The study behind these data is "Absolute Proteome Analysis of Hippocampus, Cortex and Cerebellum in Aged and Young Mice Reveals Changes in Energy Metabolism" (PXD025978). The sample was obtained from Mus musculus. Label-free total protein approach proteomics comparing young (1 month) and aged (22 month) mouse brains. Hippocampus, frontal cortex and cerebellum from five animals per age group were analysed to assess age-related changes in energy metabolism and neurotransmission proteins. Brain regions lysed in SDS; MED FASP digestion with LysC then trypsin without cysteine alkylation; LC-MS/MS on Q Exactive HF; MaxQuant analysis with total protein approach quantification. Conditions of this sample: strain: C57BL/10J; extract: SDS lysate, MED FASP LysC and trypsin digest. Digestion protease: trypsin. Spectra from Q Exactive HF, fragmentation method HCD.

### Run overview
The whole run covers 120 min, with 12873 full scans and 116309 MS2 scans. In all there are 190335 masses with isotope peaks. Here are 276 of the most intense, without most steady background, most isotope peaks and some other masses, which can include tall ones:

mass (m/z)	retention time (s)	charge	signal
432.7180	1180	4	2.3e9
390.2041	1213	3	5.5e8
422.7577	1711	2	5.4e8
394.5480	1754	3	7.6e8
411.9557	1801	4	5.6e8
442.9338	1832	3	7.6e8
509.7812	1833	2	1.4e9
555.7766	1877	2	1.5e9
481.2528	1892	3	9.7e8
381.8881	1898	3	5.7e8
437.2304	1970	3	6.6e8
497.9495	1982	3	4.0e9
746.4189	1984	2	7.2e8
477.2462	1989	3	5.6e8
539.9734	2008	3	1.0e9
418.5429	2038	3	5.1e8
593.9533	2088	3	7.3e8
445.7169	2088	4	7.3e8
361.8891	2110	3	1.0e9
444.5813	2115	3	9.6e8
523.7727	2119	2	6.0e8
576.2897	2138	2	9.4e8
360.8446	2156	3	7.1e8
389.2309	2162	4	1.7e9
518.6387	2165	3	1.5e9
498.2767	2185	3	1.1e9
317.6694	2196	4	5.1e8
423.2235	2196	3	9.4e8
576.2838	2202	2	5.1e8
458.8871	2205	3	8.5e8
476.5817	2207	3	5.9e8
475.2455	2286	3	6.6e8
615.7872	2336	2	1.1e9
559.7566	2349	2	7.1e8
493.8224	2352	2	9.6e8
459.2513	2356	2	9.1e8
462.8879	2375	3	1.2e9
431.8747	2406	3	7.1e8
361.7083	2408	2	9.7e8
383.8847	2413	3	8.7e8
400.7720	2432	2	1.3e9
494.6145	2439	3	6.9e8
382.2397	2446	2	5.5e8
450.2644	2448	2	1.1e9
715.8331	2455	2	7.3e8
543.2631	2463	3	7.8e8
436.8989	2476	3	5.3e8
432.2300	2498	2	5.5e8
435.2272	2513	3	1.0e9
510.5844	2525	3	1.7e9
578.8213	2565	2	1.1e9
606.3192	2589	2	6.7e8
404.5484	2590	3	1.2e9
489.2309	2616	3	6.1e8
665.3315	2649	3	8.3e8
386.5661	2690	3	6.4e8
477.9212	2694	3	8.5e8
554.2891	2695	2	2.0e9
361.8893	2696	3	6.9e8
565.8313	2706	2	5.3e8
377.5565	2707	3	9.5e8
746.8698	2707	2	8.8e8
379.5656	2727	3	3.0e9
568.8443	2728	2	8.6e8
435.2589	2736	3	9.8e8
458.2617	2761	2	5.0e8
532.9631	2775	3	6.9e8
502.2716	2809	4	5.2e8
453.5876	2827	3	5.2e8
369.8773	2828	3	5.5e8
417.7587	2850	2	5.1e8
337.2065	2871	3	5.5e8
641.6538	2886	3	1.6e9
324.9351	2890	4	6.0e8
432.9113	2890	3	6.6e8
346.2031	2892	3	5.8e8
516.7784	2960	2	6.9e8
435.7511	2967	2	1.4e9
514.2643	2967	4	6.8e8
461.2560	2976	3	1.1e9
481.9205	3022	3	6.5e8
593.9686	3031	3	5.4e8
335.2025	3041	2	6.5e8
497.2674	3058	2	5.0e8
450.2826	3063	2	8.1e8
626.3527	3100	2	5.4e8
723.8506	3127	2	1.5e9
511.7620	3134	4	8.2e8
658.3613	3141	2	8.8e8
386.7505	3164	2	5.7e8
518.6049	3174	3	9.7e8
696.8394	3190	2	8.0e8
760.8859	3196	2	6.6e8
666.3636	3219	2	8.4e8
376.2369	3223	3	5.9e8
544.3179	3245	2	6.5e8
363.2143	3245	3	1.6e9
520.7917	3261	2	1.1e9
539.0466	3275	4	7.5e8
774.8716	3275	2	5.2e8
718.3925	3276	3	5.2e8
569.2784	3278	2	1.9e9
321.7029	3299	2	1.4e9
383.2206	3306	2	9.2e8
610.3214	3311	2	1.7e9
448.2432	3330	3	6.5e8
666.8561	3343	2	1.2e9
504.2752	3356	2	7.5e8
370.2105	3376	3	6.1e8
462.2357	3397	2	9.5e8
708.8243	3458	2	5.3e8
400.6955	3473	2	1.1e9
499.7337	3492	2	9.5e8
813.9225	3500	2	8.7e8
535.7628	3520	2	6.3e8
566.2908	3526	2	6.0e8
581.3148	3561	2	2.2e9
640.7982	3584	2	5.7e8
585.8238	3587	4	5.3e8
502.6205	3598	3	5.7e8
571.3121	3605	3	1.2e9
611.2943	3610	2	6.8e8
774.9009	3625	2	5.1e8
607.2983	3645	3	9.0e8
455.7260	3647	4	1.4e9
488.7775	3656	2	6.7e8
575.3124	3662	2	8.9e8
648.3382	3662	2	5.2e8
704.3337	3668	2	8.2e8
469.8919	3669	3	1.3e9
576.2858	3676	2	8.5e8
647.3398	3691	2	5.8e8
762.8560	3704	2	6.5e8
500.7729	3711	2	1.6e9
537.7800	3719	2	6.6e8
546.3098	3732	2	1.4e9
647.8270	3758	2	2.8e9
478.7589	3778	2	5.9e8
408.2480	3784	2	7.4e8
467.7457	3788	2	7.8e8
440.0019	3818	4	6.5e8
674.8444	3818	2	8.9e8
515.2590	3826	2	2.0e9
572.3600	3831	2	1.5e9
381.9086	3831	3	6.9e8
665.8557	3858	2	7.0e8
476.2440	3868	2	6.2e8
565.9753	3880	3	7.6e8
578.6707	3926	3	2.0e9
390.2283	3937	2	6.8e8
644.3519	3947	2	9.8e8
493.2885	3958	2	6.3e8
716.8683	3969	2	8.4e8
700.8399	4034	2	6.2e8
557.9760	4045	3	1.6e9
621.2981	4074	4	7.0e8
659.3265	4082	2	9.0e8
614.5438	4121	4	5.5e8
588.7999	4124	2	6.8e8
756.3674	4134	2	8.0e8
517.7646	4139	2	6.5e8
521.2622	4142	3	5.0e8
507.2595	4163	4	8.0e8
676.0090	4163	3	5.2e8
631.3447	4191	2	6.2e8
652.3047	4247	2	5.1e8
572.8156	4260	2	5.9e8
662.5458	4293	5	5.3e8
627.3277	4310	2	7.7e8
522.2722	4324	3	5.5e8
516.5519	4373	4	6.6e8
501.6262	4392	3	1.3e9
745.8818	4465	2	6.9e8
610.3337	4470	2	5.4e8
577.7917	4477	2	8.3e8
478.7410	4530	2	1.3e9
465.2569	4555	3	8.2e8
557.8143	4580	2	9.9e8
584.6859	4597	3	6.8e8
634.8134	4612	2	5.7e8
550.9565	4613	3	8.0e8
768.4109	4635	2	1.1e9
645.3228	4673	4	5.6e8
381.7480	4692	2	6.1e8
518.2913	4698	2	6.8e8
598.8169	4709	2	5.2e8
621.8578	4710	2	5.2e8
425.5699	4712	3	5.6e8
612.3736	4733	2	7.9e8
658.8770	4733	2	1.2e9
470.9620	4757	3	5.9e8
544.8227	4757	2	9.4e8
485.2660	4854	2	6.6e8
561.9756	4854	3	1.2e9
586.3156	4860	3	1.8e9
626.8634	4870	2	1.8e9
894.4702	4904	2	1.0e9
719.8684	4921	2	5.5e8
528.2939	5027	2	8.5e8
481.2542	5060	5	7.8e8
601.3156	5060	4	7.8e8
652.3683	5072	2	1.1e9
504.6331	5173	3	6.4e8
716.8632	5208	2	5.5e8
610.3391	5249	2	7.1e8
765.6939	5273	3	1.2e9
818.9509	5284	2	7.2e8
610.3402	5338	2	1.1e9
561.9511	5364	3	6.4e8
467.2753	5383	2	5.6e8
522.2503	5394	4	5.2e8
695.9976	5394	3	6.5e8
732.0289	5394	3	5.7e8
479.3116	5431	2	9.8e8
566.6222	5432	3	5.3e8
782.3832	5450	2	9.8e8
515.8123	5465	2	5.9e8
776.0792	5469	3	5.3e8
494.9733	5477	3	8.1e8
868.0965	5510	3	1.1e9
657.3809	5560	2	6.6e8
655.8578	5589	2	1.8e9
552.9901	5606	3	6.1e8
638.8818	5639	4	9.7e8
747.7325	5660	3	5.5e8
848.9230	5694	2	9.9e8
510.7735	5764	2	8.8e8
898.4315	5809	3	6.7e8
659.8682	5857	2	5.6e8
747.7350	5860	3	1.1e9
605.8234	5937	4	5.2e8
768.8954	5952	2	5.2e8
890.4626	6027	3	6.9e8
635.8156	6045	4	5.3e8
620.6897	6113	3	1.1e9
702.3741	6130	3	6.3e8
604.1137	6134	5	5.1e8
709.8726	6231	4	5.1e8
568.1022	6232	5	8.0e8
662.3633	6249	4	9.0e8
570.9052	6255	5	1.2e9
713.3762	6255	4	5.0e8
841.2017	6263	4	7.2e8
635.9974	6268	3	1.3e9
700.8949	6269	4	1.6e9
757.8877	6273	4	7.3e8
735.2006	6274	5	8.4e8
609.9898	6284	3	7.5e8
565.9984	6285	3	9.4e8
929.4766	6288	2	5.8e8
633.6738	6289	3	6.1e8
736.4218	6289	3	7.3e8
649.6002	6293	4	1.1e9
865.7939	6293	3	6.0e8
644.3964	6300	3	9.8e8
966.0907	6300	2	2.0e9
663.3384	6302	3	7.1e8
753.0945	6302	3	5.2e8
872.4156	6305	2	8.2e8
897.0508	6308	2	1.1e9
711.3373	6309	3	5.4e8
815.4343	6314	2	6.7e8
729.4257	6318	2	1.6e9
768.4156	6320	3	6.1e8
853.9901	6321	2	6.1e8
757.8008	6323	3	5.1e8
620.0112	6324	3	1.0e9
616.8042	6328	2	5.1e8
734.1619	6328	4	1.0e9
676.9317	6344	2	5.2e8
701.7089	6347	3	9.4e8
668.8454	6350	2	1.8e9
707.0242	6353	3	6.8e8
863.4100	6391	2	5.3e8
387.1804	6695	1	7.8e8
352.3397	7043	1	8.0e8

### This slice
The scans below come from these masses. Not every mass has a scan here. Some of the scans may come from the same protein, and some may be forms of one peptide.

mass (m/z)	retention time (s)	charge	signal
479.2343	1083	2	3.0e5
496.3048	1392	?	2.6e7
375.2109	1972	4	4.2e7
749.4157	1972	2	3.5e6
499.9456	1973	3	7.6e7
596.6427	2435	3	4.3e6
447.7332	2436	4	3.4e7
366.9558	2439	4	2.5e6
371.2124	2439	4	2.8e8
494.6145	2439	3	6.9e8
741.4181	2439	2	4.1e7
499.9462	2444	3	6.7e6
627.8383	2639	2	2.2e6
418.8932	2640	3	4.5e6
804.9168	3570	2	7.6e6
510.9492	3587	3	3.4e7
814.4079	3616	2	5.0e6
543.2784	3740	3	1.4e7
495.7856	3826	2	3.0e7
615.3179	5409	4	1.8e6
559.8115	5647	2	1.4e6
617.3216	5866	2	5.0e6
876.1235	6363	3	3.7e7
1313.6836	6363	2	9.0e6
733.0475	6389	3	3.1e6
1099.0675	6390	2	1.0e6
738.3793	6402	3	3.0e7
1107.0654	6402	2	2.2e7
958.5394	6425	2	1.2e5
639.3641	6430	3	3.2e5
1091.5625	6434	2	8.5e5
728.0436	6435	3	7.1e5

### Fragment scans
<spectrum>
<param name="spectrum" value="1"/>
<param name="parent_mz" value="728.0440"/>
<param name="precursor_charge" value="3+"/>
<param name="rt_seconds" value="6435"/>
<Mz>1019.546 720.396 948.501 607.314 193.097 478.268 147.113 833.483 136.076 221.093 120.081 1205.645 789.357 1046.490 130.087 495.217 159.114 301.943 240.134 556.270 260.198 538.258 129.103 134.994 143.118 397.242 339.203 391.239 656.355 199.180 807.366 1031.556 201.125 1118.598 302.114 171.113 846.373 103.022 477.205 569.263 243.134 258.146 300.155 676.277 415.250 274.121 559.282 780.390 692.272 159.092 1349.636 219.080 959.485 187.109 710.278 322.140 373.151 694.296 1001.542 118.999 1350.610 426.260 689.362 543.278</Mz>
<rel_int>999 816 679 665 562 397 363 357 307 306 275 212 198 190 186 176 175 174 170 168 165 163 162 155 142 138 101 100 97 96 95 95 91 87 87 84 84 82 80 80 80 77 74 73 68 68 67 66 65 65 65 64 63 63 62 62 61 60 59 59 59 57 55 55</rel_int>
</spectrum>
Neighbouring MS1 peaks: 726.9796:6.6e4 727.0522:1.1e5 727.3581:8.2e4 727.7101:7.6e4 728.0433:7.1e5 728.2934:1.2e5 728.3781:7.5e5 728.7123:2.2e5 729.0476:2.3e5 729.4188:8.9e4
Leading candidate: GYTN[Deamidated]WAIGLSVADLIESMLK [95%]
Protein: L-lactate dehydrogenase B chain (Ldhb, P16125)
Annotation:
1019.546,y(9)
720.396,y(6)
948.501,y(8)
607.314,y(5)
193.097,a(2)
478.268,y(4)
147.113,y(1)
833.483,y(7)
136.076,Y immonium
221.093,b(2)
1205.645,y(11)
789.357,b(7)-H2O
1046.490,b(10)-H2O
130.087,y(1)-NH3
159.114,internal SV-CO
240.134,internal GLS-H2O
260.198,y(2)
129.103,y(1)-H2O
143.118,internal IG-CO
391.239,y(3)
807.366,b(7)
201.125,internal LS
1118.598,y(10)
302.114,internal N[Deamidated]W
171.113,internal IG
846.373,b(8)-H2O
243.134,internal IE
258.146,internal GLS
300.155,internal ADL
676.277,b(6)-H2O
274.121,internal N[Deamidated]W-CO
159.092,W immonium
1349.636,b(13)
219.080,internal SM
187.109,internal SV
322.140,b(3)
373.151,internal N[Deamidated]WA
1001.542,y(9)-H2O

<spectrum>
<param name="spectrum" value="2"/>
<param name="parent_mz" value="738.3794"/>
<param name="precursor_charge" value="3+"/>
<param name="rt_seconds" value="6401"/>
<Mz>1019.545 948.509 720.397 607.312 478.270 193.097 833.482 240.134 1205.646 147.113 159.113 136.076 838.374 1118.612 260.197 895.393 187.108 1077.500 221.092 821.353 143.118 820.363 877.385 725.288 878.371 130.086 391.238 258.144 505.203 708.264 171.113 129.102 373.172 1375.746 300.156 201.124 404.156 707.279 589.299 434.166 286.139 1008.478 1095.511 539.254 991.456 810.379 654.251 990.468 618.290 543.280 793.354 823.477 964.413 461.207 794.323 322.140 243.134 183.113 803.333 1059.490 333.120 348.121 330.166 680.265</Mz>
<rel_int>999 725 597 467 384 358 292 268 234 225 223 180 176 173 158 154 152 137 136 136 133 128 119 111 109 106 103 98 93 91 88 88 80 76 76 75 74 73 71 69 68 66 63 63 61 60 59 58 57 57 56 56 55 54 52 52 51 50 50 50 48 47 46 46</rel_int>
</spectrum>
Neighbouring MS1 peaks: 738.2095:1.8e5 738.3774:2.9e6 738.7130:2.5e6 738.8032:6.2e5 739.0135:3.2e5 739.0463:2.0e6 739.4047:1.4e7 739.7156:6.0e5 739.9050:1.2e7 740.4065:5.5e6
Against scan 1, the neutral mass is about 31.01 Da heavier. Recurring here: that scan's y(4), y(5), y(6), y(7), y(8), y(9), y(10) and y(11). Moved by the same mass: scan 1's b(7) to 838.374.
Leading candidate: GYTNW[Dioxidation]AIGLSVADLIESMLK [85%]; alternatively another sequence or form [15%]
Protein: L-lactate dehydrogenase B chain (Ldhb, P16125)
Annotation:
1019.545,y(9)
948.509,y(8)
720.397,y(6)
607.312,y(5)
478.270,y(4)
193.097,a(2)
833.482,y(7)
240.134,internal GLS-H2O
1205.646,y(11)
147.113,y(1)
159.113,internal SV-CO
136.076,Y immonium
838.374,b(7)
1118.612,y(10)
260.197,y(2)
895.393,b(8)
187.108,internal SV
1077.500,b(10)-H2O
221.092,b(2)
821.353,b(7)-NH3
143.118,internal IG-CO
820.363,b(7)-H2O
877.385,b(8)-H2O
725.288,b(6)
878.371,b(8)-NH3
130.086,y(1)-NH3
391.238,y(3)
258.144,internal GLS
505.203,internal TNW[Dioxidation]A
708.264,b(6)-NH3
171.113,internal IG
129.102,y(1)-H2O
373.172,internal SVAD
1375.746,y(13)
300.156,internal ADL
201.124,internal LS
404.156,internal NW[Dioxidation]A
707.279,b(6)-H2O
589.299,y(5)-H2O
434.166,internal TNW[Dioxidation]
286.139,internal VAD
1008.478,b(9)
1095.511,b(10)
991.456,b(9)-NH3
810.379,a(7)
654.251,b(5)
990.468,b(9)-H2O
461.207,internal IESM
322.140,b(3)
243.134,internal IE
183.113,internal LS-H2O
333.120,internal NW[Dioxidation]
348.121,internal ESM
330.166,internal IES

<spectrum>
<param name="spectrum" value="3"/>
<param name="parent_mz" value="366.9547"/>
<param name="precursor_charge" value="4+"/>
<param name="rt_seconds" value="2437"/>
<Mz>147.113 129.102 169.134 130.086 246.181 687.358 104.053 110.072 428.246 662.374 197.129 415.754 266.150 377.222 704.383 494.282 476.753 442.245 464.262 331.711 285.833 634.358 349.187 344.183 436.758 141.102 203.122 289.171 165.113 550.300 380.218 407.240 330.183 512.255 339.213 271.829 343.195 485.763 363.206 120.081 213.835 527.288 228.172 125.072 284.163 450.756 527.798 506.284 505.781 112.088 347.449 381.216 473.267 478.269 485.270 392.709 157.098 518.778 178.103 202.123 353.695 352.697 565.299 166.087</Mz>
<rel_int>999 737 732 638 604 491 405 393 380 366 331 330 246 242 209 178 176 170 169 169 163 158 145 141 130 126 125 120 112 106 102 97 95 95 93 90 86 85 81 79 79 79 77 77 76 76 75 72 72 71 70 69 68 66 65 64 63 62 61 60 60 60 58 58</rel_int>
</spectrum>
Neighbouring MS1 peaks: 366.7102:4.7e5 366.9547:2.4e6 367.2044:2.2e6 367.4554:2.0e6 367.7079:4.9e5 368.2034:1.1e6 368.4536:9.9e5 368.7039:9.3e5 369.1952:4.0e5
Leading candidate: N[Ammonia-loss]LSRIHPVSTMVK [70%]; alternatively another sequence or form [30%]
Protein: L-lactate dehydrogenase B chain (Ldhb, P16125), if the peptide is right
Annotation:
147.113,y(1)
129.102,y(1)-H2O
169.134,internal PV-CO
130.086,y(1)-NH3
246.181,y(2)
687.358,b(6)-NH3
104.053,M immonium
110.072,H immonium
197.129,internal PV
377.222,y(3)
704.383,b(6)
494.282,internal SRIH
442.245,b(8)-NH3++
344.183,b(6)-NH3++
550.300,b(5)-NH3
485.763,b(9)-NH3++
228.172,y(2)-H2O
284.163,b(5)++
450.756,b(8)++
506.284,y(9)++
112.088,R-NH3 immonium
381.216,y(7)++
478.269,y(4)
485.270,b(9)-H2O++
392.709,b(7)-NH3++
352.697,b(6)++
565.299,y(5)

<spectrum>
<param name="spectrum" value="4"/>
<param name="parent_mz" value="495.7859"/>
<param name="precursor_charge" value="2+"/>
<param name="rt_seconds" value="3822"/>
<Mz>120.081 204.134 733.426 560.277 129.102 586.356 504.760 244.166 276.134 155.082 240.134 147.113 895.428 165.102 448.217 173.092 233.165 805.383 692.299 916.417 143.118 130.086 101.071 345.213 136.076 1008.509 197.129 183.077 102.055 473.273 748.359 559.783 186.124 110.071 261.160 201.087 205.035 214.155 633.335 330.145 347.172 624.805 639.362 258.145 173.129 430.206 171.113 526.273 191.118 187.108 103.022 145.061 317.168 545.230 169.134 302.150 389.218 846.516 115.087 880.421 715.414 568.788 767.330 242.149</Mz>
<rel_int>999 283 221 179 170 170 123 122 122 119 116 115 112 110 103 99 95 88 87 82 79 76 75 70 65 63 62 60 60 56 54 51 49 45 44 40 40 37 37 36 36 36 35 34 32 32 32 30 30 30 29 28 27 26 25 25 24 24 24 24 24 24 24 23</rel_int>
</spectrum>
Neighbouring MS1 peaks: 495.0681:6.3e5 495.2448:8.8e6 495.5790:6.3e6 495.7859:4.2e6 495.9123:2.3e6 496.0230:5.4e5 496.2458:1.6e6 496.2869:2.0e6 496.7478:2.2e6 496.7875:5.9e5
Leading candidate: GSLFLQTPK [99%]
Protein: L-lactate dehydrogenase B chain (Ldhb, P16125)
Annotation:
120.081,F immonium
733.426,y(6)
129.102,y(1)-H2O
586.356,y(5)
244.166,y(2)
240.134,b(3)-H2O
147.113,y(1)
130.086,y(1)-NH3
101.071,Q immonium
345.213,y(3)
473.273,y(4)
258.145,b(3)
145.061,b(2)
389.218,internal FLQ
846.516,y(7)
715.414,y(6)-H2O

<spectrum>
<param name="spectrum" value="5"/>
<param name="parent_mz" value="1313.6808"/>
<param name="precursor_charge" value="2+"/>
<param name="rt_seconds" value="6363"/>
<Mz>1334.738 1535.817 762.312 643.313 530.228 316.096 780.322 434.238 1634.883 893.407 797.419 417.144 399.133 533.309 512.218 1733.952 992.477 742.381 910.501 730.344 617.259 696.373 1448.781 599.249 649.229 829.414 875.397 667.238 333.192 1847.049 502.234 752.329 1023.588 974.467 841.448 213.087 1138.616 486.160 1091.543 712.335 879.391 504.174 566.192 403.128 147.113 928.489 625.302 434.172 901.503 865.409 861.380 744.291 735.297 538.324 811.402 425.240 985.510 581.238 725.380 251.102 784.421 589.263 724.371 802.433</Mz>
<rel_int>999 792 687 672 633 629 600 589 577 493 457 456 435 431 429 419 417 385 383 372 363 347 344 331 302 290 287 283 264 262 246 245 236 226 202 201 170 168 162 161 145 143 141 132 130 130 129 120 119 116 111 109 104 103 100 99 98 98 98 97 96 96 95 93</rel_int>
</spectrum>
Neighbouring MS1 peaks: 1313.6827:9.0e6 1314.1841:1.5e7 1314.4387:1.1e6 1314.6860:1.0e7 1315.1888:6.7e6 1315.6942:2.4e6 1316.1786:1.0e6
Leading candidate: YSPDCTIIVVSNPVDILTYVTWK [99%]
Protein: L-lactate dehydrogenase B chain (Ldhb, P16125)
Annotation:
1334.738,y(11)
1535.817,y(13)
762.312,b(7)-H2O
643.313,internal PDCTII
530.228,internal PDCTI
316.096,internal PDC
780.322,b(7)
434.238,y(3)
1634.883,y(14)
893.407,b(8)
797.419,y(6)
417.144,internal PDCT
533.309,y(4)
1733.952,y(15)
992.477,b(9)
910.501,y(7)
696.373,y(5)
1448.781,y(12)
649.229,b(6)-H2O
875.397,b(8)-H2O
667.238,b(6)
333.192,y(2)
1847.049,y(16)
752.329,a(7)
1023.588,y(8)
974.467,b(9)-H2O
213.087,internal PD
1138.616,y(9)
1091.543,b(10)
566.192,b(5)
403.128,internal SPDC
147.113,y(1)
865.409,a(8)
538.324,internal PVDIL
425.240,internal PVDI
251.102,b(2)

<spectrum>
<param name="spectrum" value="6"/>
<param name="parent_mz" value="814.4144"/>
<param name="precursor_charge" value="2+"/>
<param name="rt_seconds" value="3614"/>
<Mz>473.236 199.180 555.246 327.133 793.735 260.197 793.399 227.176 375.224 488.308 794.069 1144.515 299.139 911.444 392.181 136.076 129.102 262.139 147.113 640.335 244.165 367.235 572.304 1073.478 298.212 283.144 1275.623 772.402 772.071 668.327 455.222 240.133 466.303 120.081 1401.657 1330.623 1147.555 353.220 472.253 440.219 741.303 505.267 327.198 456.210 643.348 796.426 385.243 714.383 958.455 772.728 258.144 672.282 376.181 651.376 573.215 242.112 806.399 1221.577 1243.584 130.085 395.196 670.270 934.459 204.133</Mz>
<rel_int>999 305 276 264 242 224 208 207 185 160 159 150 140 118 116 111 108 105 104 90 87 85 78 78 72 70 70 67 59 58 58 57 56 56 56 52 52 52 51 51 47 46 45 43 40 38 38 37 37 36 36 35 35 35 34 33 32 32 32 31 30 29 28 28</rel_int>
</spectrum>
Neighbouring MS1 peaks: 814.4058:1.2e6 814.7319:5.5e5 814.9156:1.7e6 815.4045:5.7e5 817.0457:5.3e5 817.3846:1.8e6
Leading candidate: LIASVADDEAAVPNN[Deamidated]K [98%]
Protein: L-lactate dehydrogenase B chain (Ldhb, P16125)
Annotation:
473.236,y(4)
199.180,a(2)
327.133,internal PNN[Deamidated]
227.176,b(2)
1144.515,y(11)
129.102,y(1)-H2O
262.139,y(2)
147.113,y(1)
367.235,b(4)-H2O
572.304,y(5)
1073.478,y(10)
298.212,b(3)
240.133,internal ASV-H2O
466.303,b(5)-H2O
1401.657,y(14)
1330.623,y(13)
456.210,y(4)-NH3
643.348,y(6)
385.243,b(4)
714.383,y(7)
958.455,y(9)
258.144,internal ASV
376.181,y(3)
1243.584,y(12)
130.085,y(1)-NH3

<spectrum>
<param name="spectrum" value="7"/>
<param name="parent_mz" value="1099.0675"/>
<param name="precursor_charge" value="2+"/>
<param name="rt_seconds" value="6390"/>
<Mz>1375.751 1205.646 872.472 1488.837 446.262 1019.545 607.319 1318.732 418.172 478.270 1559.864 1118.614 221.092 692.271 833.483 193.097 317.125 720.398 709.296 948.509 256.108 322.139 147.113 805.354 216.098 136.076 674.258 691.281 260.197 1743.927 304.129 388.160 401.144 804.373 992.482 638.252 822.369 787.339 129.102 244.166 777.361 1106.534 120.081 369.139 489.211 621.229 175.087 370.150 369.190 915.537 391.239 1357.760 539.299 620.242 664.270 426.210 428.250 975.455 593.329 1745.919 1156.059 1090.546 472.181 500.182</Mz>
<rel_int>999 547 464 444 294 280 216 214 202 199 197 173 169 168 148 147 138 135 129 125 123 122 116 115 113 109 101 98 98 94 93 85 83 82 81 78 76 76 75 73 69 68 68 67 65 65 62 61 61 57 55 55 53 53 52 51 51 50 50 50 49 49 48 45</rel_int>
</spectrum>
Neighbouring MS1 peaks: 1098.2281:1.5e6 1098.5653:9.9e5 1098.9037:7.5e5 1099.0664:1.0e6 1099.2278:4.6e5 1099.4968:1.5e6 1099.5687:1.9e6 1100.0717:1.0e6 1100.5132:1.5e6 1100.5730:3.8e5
Relative to scan 1, the neutral mass is about 15.01 Da heavier. Recurring here: that scan's y(4), y(5), y(6), y(7), y(8), y(9), y(10) and y(11).
Leading candidate: GYTNW[Oxidation]AIGLSVADLIESMLK [75%]; alternatively another sequence or form [25%]
Protein: L-lactate dehydrogenase B chain (Ldhb, P16125), if the peptide is right
Annotation:
1375.751,y(13)
1205.646,y(11)
872.472,y(16)-H2O++
1488.837,y(14)
1019.545,y(9)
607.319,y(5)
1318.732,y(12)
418.172,b(4)-H2O
478.270,y(4)
1559.864,y(15)
1118.614,y(10)
221.092,b(2)
692.271,b(6)-NH3
833.483,y(7)
193.097,a(2)
317.125,internal NW[Oxidation]
720.398,y(6)
709.296,b(6)
948.509,y(8)
322.139,b(3)
147.113,y(1)
805.354,b(7)-NH3
216.098,internal TN
136.076,Y immonium
691.281,b(6)-H2O
260.197,y(2)
1743.927,y(16)-H2O
304.129,b(3)-H2O
388.160,internal NW[Oxidation]A
804.373,b(7)-H2O
992.482,b(9)
638.252,b(5)
129.102,y(1)-H2O
489.211,internal TNW[Oxidation]A
621.229,b(5)-NH3
391.239,y(3)
620.242,b(5)-H2O
975.455,b(9)-NH3
1090.546,precursor-NH3++

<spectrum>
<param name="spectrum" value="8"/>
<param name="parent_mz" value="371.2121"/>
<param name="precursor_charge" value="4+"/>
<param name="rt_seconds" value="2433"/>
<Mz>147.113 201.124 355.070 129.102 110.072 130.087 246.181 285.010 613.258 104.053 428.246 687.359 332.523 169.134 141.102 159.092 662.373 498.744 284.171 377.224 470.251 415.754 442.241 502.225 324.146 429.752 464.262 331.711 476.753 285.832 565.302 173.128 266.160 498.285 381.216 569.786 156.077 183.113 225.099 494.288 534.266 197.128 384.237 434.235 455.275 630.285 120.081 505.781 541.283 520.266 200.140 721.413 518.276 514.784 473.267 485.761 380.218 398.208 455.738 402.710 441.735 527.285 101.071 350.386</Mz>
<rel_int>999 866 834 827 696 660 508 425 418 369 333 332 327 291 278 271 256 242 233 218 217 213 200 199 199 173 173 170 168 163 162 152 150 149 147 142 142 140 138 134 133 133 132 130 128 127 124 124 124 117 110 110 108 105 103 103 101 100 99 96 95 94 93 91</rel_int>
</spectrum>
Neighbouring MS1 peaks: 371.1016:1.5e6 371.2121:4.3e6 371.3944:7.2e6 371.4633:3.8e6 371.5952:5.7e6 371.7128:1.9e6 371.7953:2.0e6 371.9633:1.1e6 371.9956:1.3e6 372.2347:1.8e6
Leading candidate: NLSRIHPVSTMVK [90%]
Protein: L-lactate dehydrogenase B chain (Ldhb, P16125)
Annotation:
147.113,y(1)
129.102,y(1)-H2O
110.072,H immonium
130.087,y(1)-NH3
246.181,y(2)
104.053,M immonium
377.224,y(3)
565.302,y(5)
381.216,y(7)++
494.288,internal SRIH
200.140,a(2)
721.413,b(6)

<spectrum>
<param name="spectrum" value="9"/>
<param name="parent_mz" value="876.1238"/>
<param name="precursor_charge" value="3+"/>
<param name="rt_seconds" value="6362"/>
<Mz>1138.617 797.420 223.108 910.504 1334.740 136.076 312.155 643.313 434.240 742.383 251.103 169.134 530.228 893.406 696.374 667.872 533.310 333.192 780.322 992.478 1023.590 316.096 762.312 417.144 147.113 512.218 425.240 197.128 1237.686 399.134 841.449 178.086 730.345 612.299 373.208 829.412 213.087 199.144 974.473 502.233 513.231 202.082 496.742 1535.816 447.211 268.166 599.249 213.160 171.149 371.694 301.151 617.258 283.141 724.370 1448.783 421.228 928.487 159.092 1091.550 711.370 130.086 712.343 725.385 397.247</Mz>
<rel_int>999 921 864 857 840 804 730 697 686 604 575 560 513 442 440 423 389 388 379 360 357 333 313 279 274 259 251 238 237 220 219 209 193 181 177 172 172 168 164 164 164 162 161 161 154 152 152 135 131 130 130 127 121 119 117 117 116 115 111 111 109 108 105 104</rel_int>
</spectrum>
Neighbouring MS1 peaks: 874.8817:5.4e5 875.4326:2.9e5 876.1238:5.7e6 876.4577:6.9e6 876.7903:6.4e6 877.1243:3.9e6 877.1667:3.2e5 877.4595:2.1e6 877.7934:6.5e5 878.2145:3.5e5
Same neutral mass as scan 5, at another charge and at about the same time. The peaks in common include scan 5's y(5), y(6), y(7), y(8), y(9), y(11), y(12) and y(13).
Leading candidate: YSPDCTIIVVSNPVDILTYVTWK [99%]
Protein: L-lactate dehydrogenase B chain (Ldhb, P16125)
Annotation:
1138.617,y(9)
797.420,y(6)
223.108,a(2)
910.504,y(7)
1334.740,y(11)
136.076,Y immonium
312.155,internal PVD
643.313,internal PDCTII
434.240,y(3)
251.103,b(2)
169.134,internal PV-CO
530.228,internal PDCTI
893.406,b(8)
696.374,y(5)
667.872,y(11)++
533.310,y(4)
333.192,y(2)
780.322,b(7)
992.478,b(9)
1023.590,y(8)
316.096,internal PDC
762.312,b(7)-H2O
417.144,internal PDCT
147.113,y(1)
425.240,internal PVDI
197.128,internal PV
1237.686,y(10)
213.087,internal PD
199.144,internal VV
974.473,b(9)-H2O
202.082,internal SN
1535.816,y(13)
213.160,internal IV
171.149,internal VV-CO
301.151,internal VSN
283.141,internal VSN-H2O
1448.783,y(12)
159.092,W immonium
1091.550,b(10)
130.086,y(1)-NH3

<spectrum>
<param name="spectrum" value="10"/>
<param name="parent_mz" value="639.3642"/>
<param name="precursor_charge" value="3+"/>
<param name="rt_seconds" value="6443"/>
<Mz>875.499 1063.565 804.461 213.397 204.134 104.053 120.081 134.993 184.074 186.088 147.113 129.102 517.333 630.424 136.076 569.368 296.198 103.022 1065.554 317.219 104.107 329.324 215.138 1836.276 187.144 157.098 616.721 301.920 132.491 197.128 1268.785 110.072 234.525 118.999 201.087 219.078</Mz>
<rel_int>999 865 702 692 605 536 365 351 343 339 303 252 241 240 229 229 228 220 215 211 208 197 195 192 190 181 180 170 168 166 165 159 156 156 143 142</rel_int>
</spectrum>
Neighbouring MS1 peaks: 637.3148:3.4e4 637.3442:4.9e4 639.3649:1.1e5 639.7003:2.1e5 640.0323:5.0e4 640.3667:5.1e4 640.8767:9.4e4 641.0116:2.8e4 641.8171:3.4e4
Leading candidate: ITVVGVGQVGMACAISILGK [99%]
Protein: L-lactate dehydrogenase B chain (Ldhb, P16125)
Annotation:
875.499,y(9)
1063.565,y(11)
804.461,y(8)
204.134,y(2)
104.053,M immonium
186.088,internal GQ
147.113,y(1)
129.102,y(1)-H2O
517.333,y(5)
630.424,y(6)
569.368,b(6)
296.198,b(3)-H2O
317.219,y(3)
215.138,b(2)
187.144,a(2)
157.098,internal VG
197.128,b(2)-H2O

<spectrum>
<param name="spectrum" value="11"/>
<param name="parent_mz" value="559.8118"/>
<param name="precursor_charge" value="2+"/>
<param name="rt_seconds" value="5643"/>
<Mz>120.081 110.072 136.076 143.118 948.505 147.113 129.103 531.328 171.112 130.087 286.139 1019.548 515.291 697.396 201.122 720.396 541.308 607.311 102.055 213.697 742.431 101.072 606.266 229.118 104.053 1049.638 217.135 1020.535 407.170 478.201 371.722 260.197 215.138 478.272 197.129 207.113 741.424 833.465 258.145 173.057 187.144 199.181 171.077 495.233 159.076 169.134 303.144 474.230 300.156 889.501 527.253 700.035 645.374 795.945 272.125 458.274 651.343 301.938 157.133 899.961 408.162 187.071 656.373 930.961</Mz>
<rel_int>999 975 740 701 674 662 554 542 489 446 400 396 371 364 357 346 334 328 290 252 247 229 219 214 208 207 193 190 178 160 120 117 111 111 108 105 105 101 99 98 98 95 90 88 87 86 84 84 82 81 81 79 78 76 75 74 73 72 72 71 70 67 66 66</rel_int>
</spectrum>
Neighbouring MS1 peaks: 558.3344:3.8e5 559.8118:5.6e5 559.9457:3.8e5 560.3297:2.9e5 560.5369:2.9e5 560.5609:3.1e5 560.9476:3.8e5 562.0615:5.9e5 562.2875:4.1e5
Relative to scan 1, this peptide measures about 1063.50 Da lighter. Recurring here: that scan's y(1), y(2), y(4), y(5), y(6), y(8) and y(9). Shifted by that mass: scan 1's b(13) to 286.139 (b(3) here).
Leading candidate: VADLIESMLK [99%]
Protein: L-lactate dehydrogenase B chain (Ldhb, P16125)
Annotation:
143.118,a(2)
948.505,y(8)
147.113,y(1)
129.103,y(1)-H2O
171.112,b(2)
130.087,y(1)-NH3
286.139,b(3)
1019.548,y(9)
720.396,y(6)
607.311,y(5)
102.055,E immonium
104.053,M immonium
260.197,y(2)
478.272,y(4)
258.145,a(3)
300.156,internal ADL

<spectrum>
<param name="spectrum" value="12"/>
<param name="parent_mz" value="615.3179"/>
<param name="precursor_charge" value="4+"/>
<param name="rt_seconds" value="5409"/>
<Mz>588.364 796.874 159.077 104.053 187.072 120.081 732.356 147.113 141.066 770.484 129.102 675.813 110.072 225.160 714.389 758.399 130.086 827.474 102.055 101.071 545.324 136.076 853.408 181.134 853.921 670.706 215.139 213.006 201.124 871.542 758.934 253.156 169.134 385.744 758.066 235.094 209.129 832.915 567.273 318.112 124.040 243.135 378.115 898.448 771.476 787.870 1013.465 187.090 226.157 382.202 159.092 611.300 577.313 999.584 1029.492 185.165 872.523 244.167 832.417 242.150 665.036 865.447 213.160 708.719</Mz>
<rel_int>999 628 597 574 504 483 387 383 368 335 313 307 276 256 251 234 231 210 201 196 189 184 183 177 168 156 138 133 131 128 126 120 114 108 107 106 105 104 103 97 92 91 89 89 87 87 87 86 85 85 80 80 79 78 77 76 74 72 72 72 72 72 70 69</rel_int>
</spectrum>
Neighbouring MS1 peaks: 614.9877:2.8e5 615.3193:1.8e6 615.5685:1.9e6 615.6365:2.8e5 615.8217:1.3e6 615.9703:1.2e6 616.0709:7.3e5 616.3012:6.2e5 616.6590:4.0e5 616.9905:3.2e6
Leading candidate: GEMMDLQHGSLFLQTPKIVADK [90%]
Protein: L-lactate dehydrogenase B chain (Ldhb, P16125)
Annotation:
159.077,a(2)
104.053,M immonium
187.072,b(2)
120.081,F immonium
147.113,y(1)
770.484,y(7)
129.102,y(1)-H2O
110.072,H immonium
714.389,y(19)+++
758.399,y(20)+++ isotope
130.086,y(1)-NH3
827.474,y(15)++
102.055,E immonium
101.071,Q immonium
545.324,y(5)
670.706,y(18)+++
871.542,y(8)
758.934,y(14)++
385.744,y(7)++
758.066,y(20)+++
318.112,b(3)
378.115,internal MMD
999.584,y(9)

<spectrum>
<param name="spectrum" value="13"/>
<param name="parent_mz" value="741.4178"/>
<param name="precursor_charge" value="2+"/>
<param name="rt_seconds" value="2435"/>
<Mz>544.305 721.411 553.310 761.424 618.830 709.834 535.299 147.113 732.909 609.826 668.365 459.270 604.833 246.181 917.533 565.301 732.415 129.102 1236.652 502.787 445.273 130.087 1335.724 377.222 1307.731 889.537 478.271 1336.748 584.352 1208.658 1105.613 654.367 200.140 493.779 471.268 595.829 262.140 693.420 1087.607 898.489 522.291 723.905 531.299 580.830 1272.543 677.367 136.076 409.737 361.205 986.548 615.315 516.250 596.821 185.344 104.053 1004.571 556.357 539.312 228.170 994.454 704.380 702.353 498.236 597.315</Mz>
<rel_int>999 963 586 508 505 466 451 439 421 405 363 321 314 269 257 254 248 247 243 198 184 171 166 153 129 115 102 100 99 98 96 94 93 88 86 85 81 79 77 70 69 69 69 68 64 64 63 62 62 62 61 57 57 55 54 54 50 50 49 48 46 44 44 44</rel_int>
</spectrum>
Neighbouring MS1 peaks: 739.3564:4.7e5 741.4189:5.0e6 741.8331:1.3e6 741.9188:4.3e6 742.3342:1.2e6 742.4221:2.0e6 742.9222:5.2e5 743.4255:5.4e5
Same neutral mass as scan 8, at another charge and at about the same time. Recurring here: scan 8's b(6), y(1), y(2), y(3) and y(5).
Leading candidate: NLSRIHPVSTMVK [99%]
Protein: L-lactate dehydrogenase B chain (Ldhb, P16125)
Annotation:
544.305,b(10)-H2O++
721.411,b(6)
553.310,b(10)++
761.424,y(7)
618.830,b(11)++
147.113,y(1)
732.909,precursor-NH3++
609.826,b(11)-H2O++
668.365,b(12)++
459.270,b(8)++
246.181,y(2)
917.533,b(8)
565.301,y(5)
732.415,precursor-H2O++
129.102,y(1)-H2O
1236.652,b(11)
502.787,b(9)++
130.087,y(1)-NH3
1335.724,b(12)
377.222,y(3)
1307.731,a(12)
889.537,a(8)
478.271,y(4)
584.352,b(5)
1208.658,a(11)
1105.613,b(10)
200.140,a(2)
493.779,b(9)-H2O++
471.268,b(4)
693.420,a(6)
1087.607,b(10)-H2O
898.489,y(8)
409.737,b(7)++
361.205,b(6)++
986.548,b(9)-H2O
615.315,internal PVSTMV
516.250,internal PVSTM
104.053,M immonium
1004.571,b(9)
556.357,a(5)
228.170,y(2)-H2O
704.380,b(6)-NH3

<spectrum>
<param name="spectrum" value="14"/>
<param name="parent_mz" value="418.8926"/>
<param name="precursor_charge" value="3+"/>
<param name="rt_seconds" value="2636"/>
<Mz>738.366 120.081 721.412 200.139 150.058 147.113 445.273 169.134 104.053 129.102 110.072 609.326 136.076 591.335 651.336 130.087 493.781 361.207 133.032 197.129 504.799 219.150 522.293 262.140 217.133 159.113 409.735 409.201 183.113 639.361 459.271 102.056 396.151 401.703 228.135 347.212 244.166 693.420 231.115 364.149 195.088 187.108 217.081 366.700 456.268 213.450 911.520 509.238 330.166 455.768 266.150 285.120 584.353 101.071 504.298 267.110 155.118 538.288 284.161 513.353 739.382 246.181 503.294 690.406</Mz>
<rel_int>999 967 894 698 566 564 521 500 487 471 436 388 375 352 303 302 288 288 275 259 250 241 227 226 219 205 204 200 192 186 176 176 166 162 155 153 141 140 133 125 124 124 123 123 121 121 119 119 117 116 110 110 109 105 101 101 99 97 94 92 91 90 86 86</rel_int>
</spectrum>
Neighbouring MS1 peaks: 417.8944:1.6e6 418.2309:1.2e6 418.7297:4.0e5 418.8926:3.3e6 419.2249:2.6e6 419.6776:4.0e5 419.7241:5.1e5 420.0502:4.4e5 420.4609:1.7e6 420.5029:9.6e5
Compared with scan 13, the neutral mass is about 227.17 Da lighter. Shared peaks include that scan's b(5), b(6), b(6)++, b(7)++ and b(8)++. Shifted by that mass: that scan's y(3) to 150.058 (y(1) here).
Leading candidate: NLSRIHPVSTM [99%]
Protein: L-lactate dehydrogenase B chain (Ldhb, P16125)
Annotation:
721.412,b(6)
200.139,a(2)
150.058,y(1)
104.053,M immonium
110.072,H immonium
493.781,b(9)-H2O++
361.207,b(6)++
409.735,b(7)++
459.271,b(8)++
228.135,b(2)
693.420,a(6)
266.150,internal PVS-H2O
584.353,b(5)
284.161,internal PVS

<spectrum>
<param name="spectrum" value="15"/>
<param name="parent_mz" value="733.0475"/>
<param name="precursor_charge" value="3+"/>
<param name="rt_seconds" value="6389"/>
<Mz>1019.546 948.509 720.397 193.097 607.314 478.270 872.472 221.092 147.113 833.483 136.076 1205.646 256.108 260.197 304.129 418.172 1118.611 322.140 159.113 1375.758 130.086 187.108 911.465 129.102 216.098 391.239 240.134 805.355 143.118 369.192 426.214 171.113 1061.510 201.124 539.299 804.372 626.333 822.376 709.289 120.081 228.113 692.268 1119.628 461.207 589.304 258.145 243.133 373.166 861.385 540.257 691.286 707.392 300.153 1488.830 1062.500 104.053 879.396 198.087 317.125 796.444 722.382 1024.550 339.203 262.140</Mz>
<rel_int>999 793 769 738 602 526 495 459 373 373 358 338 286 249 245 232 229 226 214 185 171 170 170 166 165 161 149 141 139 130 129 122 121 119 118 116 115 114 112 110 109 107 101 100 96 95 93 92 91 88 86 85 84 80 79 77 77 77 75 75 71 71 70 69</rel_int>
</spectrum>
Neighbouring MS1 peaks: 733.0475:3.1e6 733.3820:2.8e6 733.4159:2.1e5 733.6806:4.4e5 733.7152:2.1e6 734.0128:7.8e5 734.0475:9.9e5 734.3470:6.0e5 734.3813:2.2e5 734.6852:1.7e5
Relative to scan 1, this peptide measures about 15.01 Da heavier. The peaks in common include that scan's y(4), y(5), y(6), y(7), y(8), y(9), y(10) and y(11). Moved by the same mass: that scan's b(7) to 822.376.
Leading candidate: GYTNW[Oxidation]AIGLSVADLIESMLK [75%]; alternatively another sequence or form [25%]
Protein: L-lactate dehydrogenase B chain (Ldhb, P16125), if the peptide is right
Annotation:
1019.546,y(9)
948.509,y(8)
720.397,y(6)
193.097,a(2)
607.314,y(5)
478.270,y(4)
872.472,y(16)-H2O++
221.092,b(2)
147.113,y(1)
833.483,y(7)
136.076,Y immonium
1205.646,y(11)
260.197,y(2)
304.129,b(3)-H2O
418.172,b(4)-H2O
1118.611,y(10)
322.140,b(3)
159.113,internal SV-CO
1375.758,y(13)
130.086,y(1)-NH3
187.108,internal SV
129.102,y(1)-H2O
216.098,internal TN
391.239,y(3)
240.134,internal GLS-H2O
805.355,b(7)-NH3
143.118,internal IG-CO
171.113,internal IG
1061.510,b(10)-H2O
201.124,internal LS
804.372,b(7)-H2O
822.376,b(7)
709.289,b(6)
692.268,b(6)-NH3
461.207,internal IESM
589.304,y(5)-H2O
258.145,internal GLS
243.133,internal IE
861.385,b(8)-H2O
691.286,b(6)-H2O
300.153,internal ADL
1488.830,y(14)
1062.500,b(10)-NH3
104.053,M immonium
879.396,b(8)
198.087,internal TN-H2O
317.125,internal NW[Oxidation]

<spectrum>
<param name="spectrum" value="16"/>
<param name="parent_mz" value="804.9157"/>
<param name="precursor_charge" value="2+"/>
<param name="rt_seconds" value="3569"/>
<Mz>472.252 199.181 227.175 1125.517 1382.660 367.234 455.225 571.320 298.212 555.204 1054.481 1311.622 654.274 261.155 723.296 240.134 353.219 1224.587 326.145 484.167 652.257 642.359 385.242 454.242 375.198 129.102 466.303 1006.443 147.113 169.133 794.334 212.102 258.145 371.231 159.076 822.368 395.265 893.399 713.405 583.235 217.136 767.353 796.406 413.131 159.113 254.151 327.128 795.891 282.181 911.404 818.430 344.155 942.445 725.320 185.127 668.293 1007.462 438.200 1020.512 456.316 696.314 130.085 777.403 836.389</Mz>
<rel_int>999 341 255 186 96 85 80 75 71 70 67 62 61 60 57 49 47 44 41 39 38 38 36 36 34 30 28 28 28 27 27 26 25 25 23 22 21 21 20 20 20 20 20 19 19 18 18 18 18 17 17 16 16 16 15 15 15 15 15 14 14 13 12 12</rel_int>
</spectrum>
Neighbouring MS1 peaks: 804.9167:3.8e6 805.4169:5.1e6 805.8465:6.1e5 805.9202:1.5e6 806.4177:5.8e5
Leading candidate: LIASVAD[Dehydrated]DEAAVPNNK [40%]; alternatively LIASVADD[Dehydrated]EAAVPNNK [40%]; alternatively LIASVADDE[Dehydrated]AAVPNNK [10%]
Too few site-determining ions to place the modification firmly.
Protein: L-lactate dehydrogenase B chain (Ldhb, P16125)
Annotation (first sequence):
472.252,y(4)
199.181,a(2)
227.175,b(2)
1125.517,y(11)
1382.660,y(14)
367.234,b(4)-H2O
455.225,y(4)-NH3
571.320,y(5)
298.212,b(3)
1054.481,y(10)
1311.622,y(13)
261.155,y(2)
240.134,internal ASV-H2O
1224.587,y(12)
326.145,internal PNN
642.359,y(6)
385.242,b(4)
454.242,y(4)-H2O
375.198,y(3)
129.102,y(1)-H2O
466.303,b(5)-H2O
147.113,y(1)
212.102,internal PN
258.145,internal ASV
371.231,internal IASV
159.076,internal AS
796.406,precursor-NH3++
413.131,internal AD[Dehydrated]DE
185.127,internal IA
130.085,y(1)-NH3

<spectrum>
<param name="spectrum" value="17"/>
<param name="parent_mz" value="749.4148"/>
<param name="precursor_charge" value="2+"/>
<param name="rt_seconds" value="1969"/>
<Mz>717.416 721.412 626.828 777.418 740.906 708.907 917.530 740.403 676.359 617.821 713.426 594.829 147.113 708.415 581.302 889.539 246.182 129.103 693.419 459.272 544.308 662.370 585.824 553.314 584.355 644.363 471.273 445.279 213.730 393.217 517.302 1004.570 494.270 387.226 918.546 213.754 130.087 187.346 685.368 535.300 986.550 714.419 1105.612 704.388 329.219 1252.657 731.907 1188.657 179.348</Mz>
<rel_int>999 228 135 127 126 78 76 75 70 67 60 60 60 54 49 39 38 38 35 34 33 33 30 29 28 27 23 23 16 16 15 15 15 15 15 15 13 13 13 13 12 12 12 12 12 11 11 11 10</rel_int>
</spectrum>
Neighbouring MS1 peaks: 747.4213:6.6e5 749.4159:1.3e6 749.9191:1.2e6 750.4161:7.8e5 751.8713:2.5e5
Relative to scan 13, the neutral mass is about 15.99 Da heavier. Shared peaks include scan 13's b(6), b(8), b(8)++, b(9), b(10), b(10)++, y(1) and y(2). Moved by the same mass, divided by the ion's charge: scan 13's b(11) to 1252.657, b(11)++ to 626.828, b(12)++ to 676.359, y(3) to 393.217, y(4) to 494.270.
Leading candidate: NLSRIHPVSTM[Oxidation]VK [99%]
Protein: L-lactate dehydrogenase B chain (Ldhb, P16125)
Annotation:
717.416,precursor-CH4SO++
721.412,b(6)
626.828,b(11)++
777.418,y(7)
740.906,precursor-NH3++
917.530,b(8)
740.403,precursor-H2O++
676.359,b(12)++
617.821,b(11)-H2O++
713.426,y(7)-CH4SO
147.113,y(1)
581.302,y(5)
889.539,a(8)
246.182,y(2)
129.103,y(1)-H2O
693.419,a(6)
459.272,b(8)++
544.308,b(10)-H2O++
553.314,b(10)++
584.355,b(5)
471.273,b(4)
393.217,y(3)
517.302,y(5)-CH4SO
1004.570,b(9)
494.270,y(4)
130.087,y(1)-NH3
986.550,b(9)-H2O
1105.612,b(10)
704.388,b(6)-NH3
329.219,y(3)-CH4SO
1252.657,b(11)
1188.657,b(11)-CH4SO

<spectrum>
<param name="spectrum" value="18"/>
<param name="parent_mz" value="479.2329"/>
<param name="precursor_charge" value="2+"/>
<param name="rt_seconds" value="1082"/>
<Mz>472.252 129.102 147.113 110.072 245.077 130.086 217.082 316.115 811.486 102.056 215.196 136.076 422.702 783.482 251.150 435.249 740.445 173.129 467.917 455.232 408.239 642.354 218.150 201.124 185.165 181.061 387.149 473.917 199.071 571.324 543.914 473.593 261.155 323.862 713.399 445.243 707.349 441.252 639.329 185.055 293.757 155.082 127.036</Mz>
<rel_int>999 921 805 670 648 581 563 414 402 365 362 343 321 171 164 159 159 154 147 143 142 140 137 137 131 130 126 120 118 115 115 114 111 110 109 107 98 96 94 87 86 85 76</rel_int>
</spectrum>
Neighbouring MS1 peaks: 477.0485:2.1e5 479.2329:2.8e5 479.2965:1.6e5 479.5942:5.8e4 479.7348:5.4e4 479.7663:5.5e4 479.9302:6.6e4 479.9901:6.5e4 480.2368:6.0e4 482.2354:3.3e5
Leading candidate: DEAAVPNNK [90%]
Protein: L-lactate dehydrogenase B chain (Ldhb, P16125)
Annotation:
472.252,y(4)
129.102,y(1)-H2O
147.113,y(1)
245.077,b(2)
130.086,y(1)-NH3
217.082,a(2)
316.115,b(3)
102.056,E immonium
455.232,y(4)-NH3
642.354,y(6)
387.149,b(4)
571.324,y(5)
261.155,y(2)
713.399,y(7)

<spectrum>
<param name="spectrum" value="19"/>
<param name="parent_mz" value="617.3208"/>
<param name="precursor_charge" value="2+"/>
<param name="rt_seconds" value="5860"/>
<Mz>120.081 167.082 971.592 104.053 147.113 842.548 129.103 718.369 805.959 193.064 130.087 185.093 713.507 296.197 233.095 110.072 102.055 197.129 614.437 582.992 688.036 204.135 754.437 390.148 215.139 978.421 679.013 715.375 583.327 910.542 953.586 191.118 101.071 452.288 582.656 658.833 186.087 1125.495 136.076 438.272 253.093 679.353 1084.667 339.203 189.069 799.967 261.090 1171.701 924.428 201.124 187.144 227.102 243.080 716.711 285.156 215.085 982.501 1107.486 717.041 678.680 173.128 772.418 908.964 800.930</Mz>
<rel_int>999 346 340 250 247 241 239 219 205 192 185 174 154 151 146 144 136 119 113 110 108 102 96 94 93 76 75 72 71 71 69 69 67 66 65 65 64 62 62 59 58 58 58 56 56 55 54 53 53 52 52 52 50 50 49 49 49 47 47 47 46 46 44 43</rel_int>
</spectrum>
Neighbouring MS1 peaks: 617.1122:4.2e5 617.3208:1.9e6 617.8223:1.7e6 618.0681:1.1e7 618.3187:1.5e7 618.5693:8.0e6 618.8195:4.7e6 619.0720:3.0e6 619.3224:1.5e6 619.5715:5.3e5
Leading candidate: ITVVGVGQVGMAC [80%]; alternatively another sequence or form [20%]
Protein: L-lactate dehydrogenase B chain (Ldhb, P16125), if the peptide is right
Annotation:
104.053,M immonium
193.064,y(2)
296.197,b(3)-H2O
197.129,b(2)-H2O
754.437,b(8)
215.139,b(2)
910.542,b(10)
101.071,Q immonium
452.288,b(5)-H2O
187.144,a(2)

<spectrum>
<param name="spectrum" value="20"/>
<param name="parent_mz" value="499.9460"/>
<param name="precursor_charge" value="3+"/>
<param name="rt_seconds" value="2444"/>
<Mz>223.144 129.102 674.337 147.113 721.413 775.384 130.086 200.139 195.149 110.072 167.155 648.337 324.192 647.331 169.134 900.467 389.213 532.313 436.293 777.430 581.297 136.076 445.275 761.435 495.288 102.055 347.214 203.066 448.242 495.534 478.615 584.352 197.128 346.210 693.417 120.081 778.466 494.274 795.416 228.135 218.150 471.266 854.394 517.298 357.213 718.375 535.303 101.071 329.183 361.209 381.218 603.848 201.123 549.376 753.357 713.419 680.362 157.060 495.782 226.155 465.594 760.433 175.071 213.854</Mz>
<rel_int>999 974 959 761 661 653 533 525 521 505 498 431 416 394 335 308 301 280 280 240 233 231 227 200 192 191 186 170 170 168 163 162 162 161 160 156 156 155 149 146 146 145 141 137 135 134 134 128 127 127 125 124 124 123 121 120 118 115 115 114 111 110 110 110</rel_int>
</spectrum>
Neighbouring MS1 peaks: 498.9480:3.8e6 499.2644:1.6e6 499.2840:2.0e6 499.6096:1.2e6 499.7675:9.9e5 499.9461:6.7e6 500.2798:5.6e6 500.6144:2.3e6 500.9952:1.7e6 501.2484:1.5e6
The same neutral mass as scan 17, in a different charge state, but 8 min later. Recurring here: scan 17's b(4), b(5), b(6), y(1) and y(5).
Leading candidate: NLSRIHPVSTM[Oxidation]VK [99%]
Protein: L-lactate dehydrogenase B chain (Ldhb, P16125)
Annotation:
129.102,y(1)-H2O
147.113,y(1)
721.413,b(6)
130.086,y(1)-NH3
200.139,a(2)
110.072,H immonium
389.213,y(7)++
581.297,y(5)
478.615,precursor-CH4SO+++
584.352,b(5)
693.417,a(6)
228.135,b(2)
471.266,b(4)
517.298,y(5)-CH4SO
357.213,y(7)-CH4SO++
361.209,b(6)++
713.419,y(7)-CH4SO
680.362,y(6)

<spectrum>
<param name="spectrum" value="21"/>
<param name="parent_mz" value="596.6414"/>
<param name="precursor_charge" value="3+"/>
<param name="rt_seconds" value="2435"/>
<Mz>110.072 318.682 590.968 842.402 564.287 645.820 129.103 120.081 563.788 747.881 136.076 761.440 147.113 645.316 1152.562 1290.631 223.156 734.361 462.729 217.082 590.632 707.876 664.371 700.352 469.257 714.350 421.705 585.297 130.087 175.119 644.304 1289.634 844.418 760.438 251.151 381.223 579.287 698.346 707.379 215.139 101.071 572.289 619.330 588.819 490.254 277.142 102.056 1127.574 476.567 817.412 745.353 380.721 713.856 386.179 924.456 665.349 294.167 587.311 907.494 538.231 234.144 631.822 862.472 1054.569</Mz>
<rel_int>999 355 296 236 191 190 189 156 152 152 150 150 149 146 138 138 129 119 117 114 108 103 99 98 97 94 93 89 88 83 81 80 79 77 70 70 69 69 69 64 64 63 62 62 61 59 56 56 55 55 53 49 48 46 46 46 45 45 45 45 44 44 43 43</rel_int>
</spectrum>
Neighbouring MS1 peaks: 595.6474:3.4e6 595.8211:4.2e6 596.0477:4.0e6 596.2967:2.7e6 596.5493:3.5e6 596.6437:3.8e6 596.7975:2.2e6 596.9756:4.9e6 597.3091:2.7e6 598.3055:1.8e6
Leading candidate: HRVIGSGCNLDSARFR [90%]
Protein: L-lactate dehydrogenase B chain (Ldhb, P16125)
Annotation:
110.072,H immonium
318.682,y(5)++
590.968,precursor-NH3+++
120.081,F immonium
747.881,y(14)++
1152.562,b(11)
734.361,y(6)-NH3
462.729,b(9)++
175.119,y(1)
698.346,y(13)++
619.330,y(5)-NH3
277.142,b(2)-NH3
817.412,y(15)-NH3++
924.456,b(9)
294.167,b(2)
Looks chimeric with: HIVERNTEFYHIPTHSDASK (4+), giving y(1) 147.113, y(2) 234.144, b(2) 251.151, y(6) 644.304, y(7) 745.353, y(8) 842.402, b(10) 1289.634

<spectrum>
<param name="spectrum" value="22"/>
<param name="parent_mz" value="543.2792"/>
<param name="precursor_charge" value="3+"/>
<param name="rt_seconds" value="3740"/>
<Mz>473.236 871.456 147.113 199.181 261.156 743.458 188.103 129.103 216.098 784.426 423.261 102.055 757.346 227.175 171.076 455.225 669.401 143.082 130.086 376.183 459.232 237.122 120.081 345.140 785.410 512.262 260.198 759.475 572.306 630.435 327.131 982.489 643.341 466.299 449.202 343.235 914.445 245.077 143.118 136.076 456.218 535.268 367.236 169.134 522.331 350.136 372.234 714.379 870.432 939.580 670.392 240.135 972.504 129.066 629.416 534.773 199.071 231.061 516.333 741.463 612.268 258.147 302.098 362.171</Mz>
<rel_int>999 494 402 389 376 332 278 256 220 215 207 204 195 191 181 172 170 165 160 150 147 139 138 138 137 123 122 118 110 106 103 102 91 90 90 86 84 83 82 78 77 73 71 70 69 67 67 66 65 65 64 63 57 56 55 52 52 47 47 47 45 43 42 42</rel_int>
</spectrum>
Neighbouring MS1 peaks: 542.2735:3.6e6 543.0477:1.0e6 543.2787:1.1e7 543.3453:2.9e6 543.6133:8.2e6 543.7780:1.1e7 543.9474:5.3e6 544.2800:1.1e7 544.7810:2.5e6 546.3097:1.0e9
The same neutral mass as scan 6, at another charge, but 2 min later. A modification may sit on another residue here, which would move the fragments between the two sites. The peaks in common include scan 6's b(2), y(1), y(3), y(4), y(5), y(6) and y(7).
Leading candidate: LIASVADDEAAVPN[Deamidated]NK [85%]; alternatively LIASVADDEAAVPNN[Deamidated]K [10%]
Too few site-determining ions to place the modification firmly.
Protein: L-lactate dehydrogenase B chain (Ldhb, P16125)
Annotation (first sequence):
473.236,y(4)
147.113,y(1)
199.181,a(2)
261.156,y(2)
129.103,y(1)-H2O
102.055,E immonium
227.175,b(2)
455.225,y(4)-H2O
130.086,y(1)-NH3
376.183,y(3)
237.122,y(4)++
785.410,b(8)
572.306,y(5)
327.131,internal PN[Deamidated]N
643.341,y(6)
466.299,b(5)-H2O
914.445,b(9)
367.236,b(4)-H2O
714.379,y(7)
240.135,internal ASV-H2O
258.147,internal ASV
302.098,internal ADD

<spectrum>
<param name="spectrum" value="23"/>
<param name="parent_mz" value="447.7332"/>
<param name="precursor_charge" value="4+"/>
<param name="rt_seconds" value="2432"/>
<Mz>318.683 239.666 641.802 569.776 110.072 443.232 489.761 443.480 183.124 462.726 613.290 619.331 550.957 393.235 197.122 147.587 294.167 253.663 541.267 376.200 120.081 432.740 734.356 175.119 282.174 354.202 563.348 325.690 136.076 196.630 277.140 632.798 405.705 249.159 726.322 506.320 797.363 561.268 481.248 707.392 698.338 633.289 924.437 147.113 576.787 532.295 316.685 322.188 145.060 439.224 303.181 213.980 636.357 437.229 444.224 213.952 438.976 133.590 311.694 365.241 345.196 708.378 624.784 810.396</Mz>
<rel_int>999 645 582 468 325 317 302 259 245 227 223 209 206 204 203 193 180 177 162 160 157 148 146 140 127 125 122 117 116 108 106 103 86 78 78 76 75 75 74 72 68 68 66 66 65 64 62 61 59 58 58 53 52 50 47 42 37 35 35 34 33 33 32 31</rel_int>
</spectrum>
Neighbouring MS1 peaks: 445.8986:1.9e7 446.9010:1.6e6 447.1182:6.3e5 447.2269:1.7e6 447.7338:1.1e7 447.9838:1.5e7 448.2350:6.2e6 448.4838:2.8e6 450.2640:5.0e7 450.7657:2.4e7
The same neutral mass as scan 21, in a different charge state and at about the same time. The peaks in common include scan 21's b(2), b(9), b(9)++, y(1), y(5)++ and y(13)++.
Leading candidate: HRVIGSGCNLDSARFR [99%]
Protein: L-lactate dehydrogenase B chain (Ldhb, P16125)
Annotation:
318.683,y(5)++
641.802,y(12)++
569.776,y(10)++
110.072,H immonium
443.232,precursor-H2O++++
489.761,y(8)++
443.480,precursor-NH3++++
462.726,b(9)++
613.290,y(11)++
619.331,y(5)-NH3
550.957,y(15)+++
393.235,b(3)
197.122,b(3)++
147.587,b(2)++
294.167,b(2)
253.663,b(4)++
541.267,y(9)++
376.200,y(6)++
120.081,F immonium
432.740,y(7)++
734.356,y(6)-NH3
175.119,y(1)
282.174,b(5)++
354.202,b(7)++
563.348,b(5)
325.690,b(6)++
277.140,b(2)-NH3
632.798,y(12)-H2O++
405.705,b(8)++
506.320,b(4)
561.268,y(10)-NH3++
481.248,y(8)-NH3++
707.392,b(7)
698.338,y(13)++
633.289,y(12)-NH3++
924.437,b(9)
576.787,b(11)++
532.295,y(4)-NH3
316.685,b(6)-H2O++
322.188,y(2)
145.060,internal GS
636.357,y(5)
365.241,a(3)
345.196,b(7)-H2O++
810.396,b(8)

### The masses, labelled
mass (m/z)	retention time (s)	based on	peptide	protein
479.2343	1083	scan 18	DEAAVPNNK	Ldhb
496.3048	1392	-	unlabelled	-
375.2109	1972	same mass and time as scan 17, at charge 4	NLSRIHPVSTM[Oxidation]VK	Ldhb
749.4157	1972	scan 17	NLSRIHPVSTM[Oxidation]VK	Ldhb
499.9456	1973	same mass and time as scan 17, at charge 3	NLSRIHPVSTM[Oxidation]VK	Ldhb
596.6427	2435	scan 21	HRVIGSGCNLDSARFR	Ldhb
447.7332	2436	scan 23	HRVIGSGCNLDSARFR	Ldhb
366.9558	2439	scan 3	N[Ammonia-loss]LSRIHPVSTMVK (uncertain)	Ldhb, if the peptide is right
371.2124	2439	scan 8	NLSRIHPVSTMVK	Ldhb
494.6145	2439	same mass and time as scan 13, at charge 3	NLSRIHPVSTMVK	Ldhb
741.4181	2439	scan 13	NLSRIHPVSTMVK	Ldhb
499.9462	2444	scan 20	NLSRIHPVSTM[Oxidation]VK	Ldhb
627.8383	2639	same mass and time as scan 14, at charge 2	NLSRIHPVSTM	Ldhb
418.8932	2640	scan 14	NLSRIHPVSTM	Ldhb
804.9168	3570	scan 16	LIASVAD[Dehydrated]DEAAVPNNK (site uncertain)	Ldhb
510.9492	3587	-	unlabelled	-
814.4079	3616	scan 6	LIASVADDEAAVPNN[Deamidated]K	Ldhb
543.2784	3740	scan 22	LIASVADDEAAVPN[Deamidated]NK (site uncertain)	Ldhb
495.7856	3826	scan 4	GSLFLQTPK	Ldhb
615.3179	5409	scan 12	GEMMDLQHGSLFLQTPKIVADK	Ldhb
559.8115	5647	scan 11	VADLIESMLK	Ldhb
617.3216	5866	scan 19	ITVVGVGQVGMAC (uncertain)	Ldhb, if the peptide is right
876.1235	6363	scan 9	YSPDCTIIVVSNPVDILTYVTWK	Ldhb
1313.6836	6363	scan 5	YSPDCTIIVVSNPVDILTYVTWK	Ldhb
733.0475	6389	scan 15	GYTNW[Oxidation]AIGLSVADLIESMLK (uncertain)	Ldhb, if the peptide is right
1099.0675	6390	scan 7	GYTNW[Oxidation]AIGLSVADLIESMLK (uncertain)	Ldhb, if the peptide is right
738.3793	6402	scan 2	GYTNW[Dioxidation]AIGLSVADLIESMLK	Ldhb
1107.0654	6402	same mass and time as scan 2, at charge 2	GYTNW[Dioxidation]AIGLSVADLIESMLK	Ldhb
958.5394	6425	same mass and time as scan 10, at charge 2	ITVVGVGQVGMACAISILGK	Ldhb
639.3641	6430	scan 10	ITVVGVGQVGMACAISILGK	Ldhb
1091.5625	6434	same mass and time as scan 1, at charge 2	GYTN[Deamidated]WAIGLSVADLIESMLK	Ldhb
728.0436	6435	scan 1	GYTN[Deamidated]WAIGLSVADLIESMLK	Ldhb

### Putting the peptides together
- Scans 1, 2, 4, 5, 6, 8, 9, 10, 11, 12, 13, 14, 16, 17, 18, 20, 21, 22 and 23: 11 peptides of L-lactate dehydrogenase B chain (Ldhb, P16125). These scans cover residues 8-43, 61-82, 128-150, 157-172 and 247-279 of its 334 residues. Scans 3, 7, 15 and 19 may belong here too.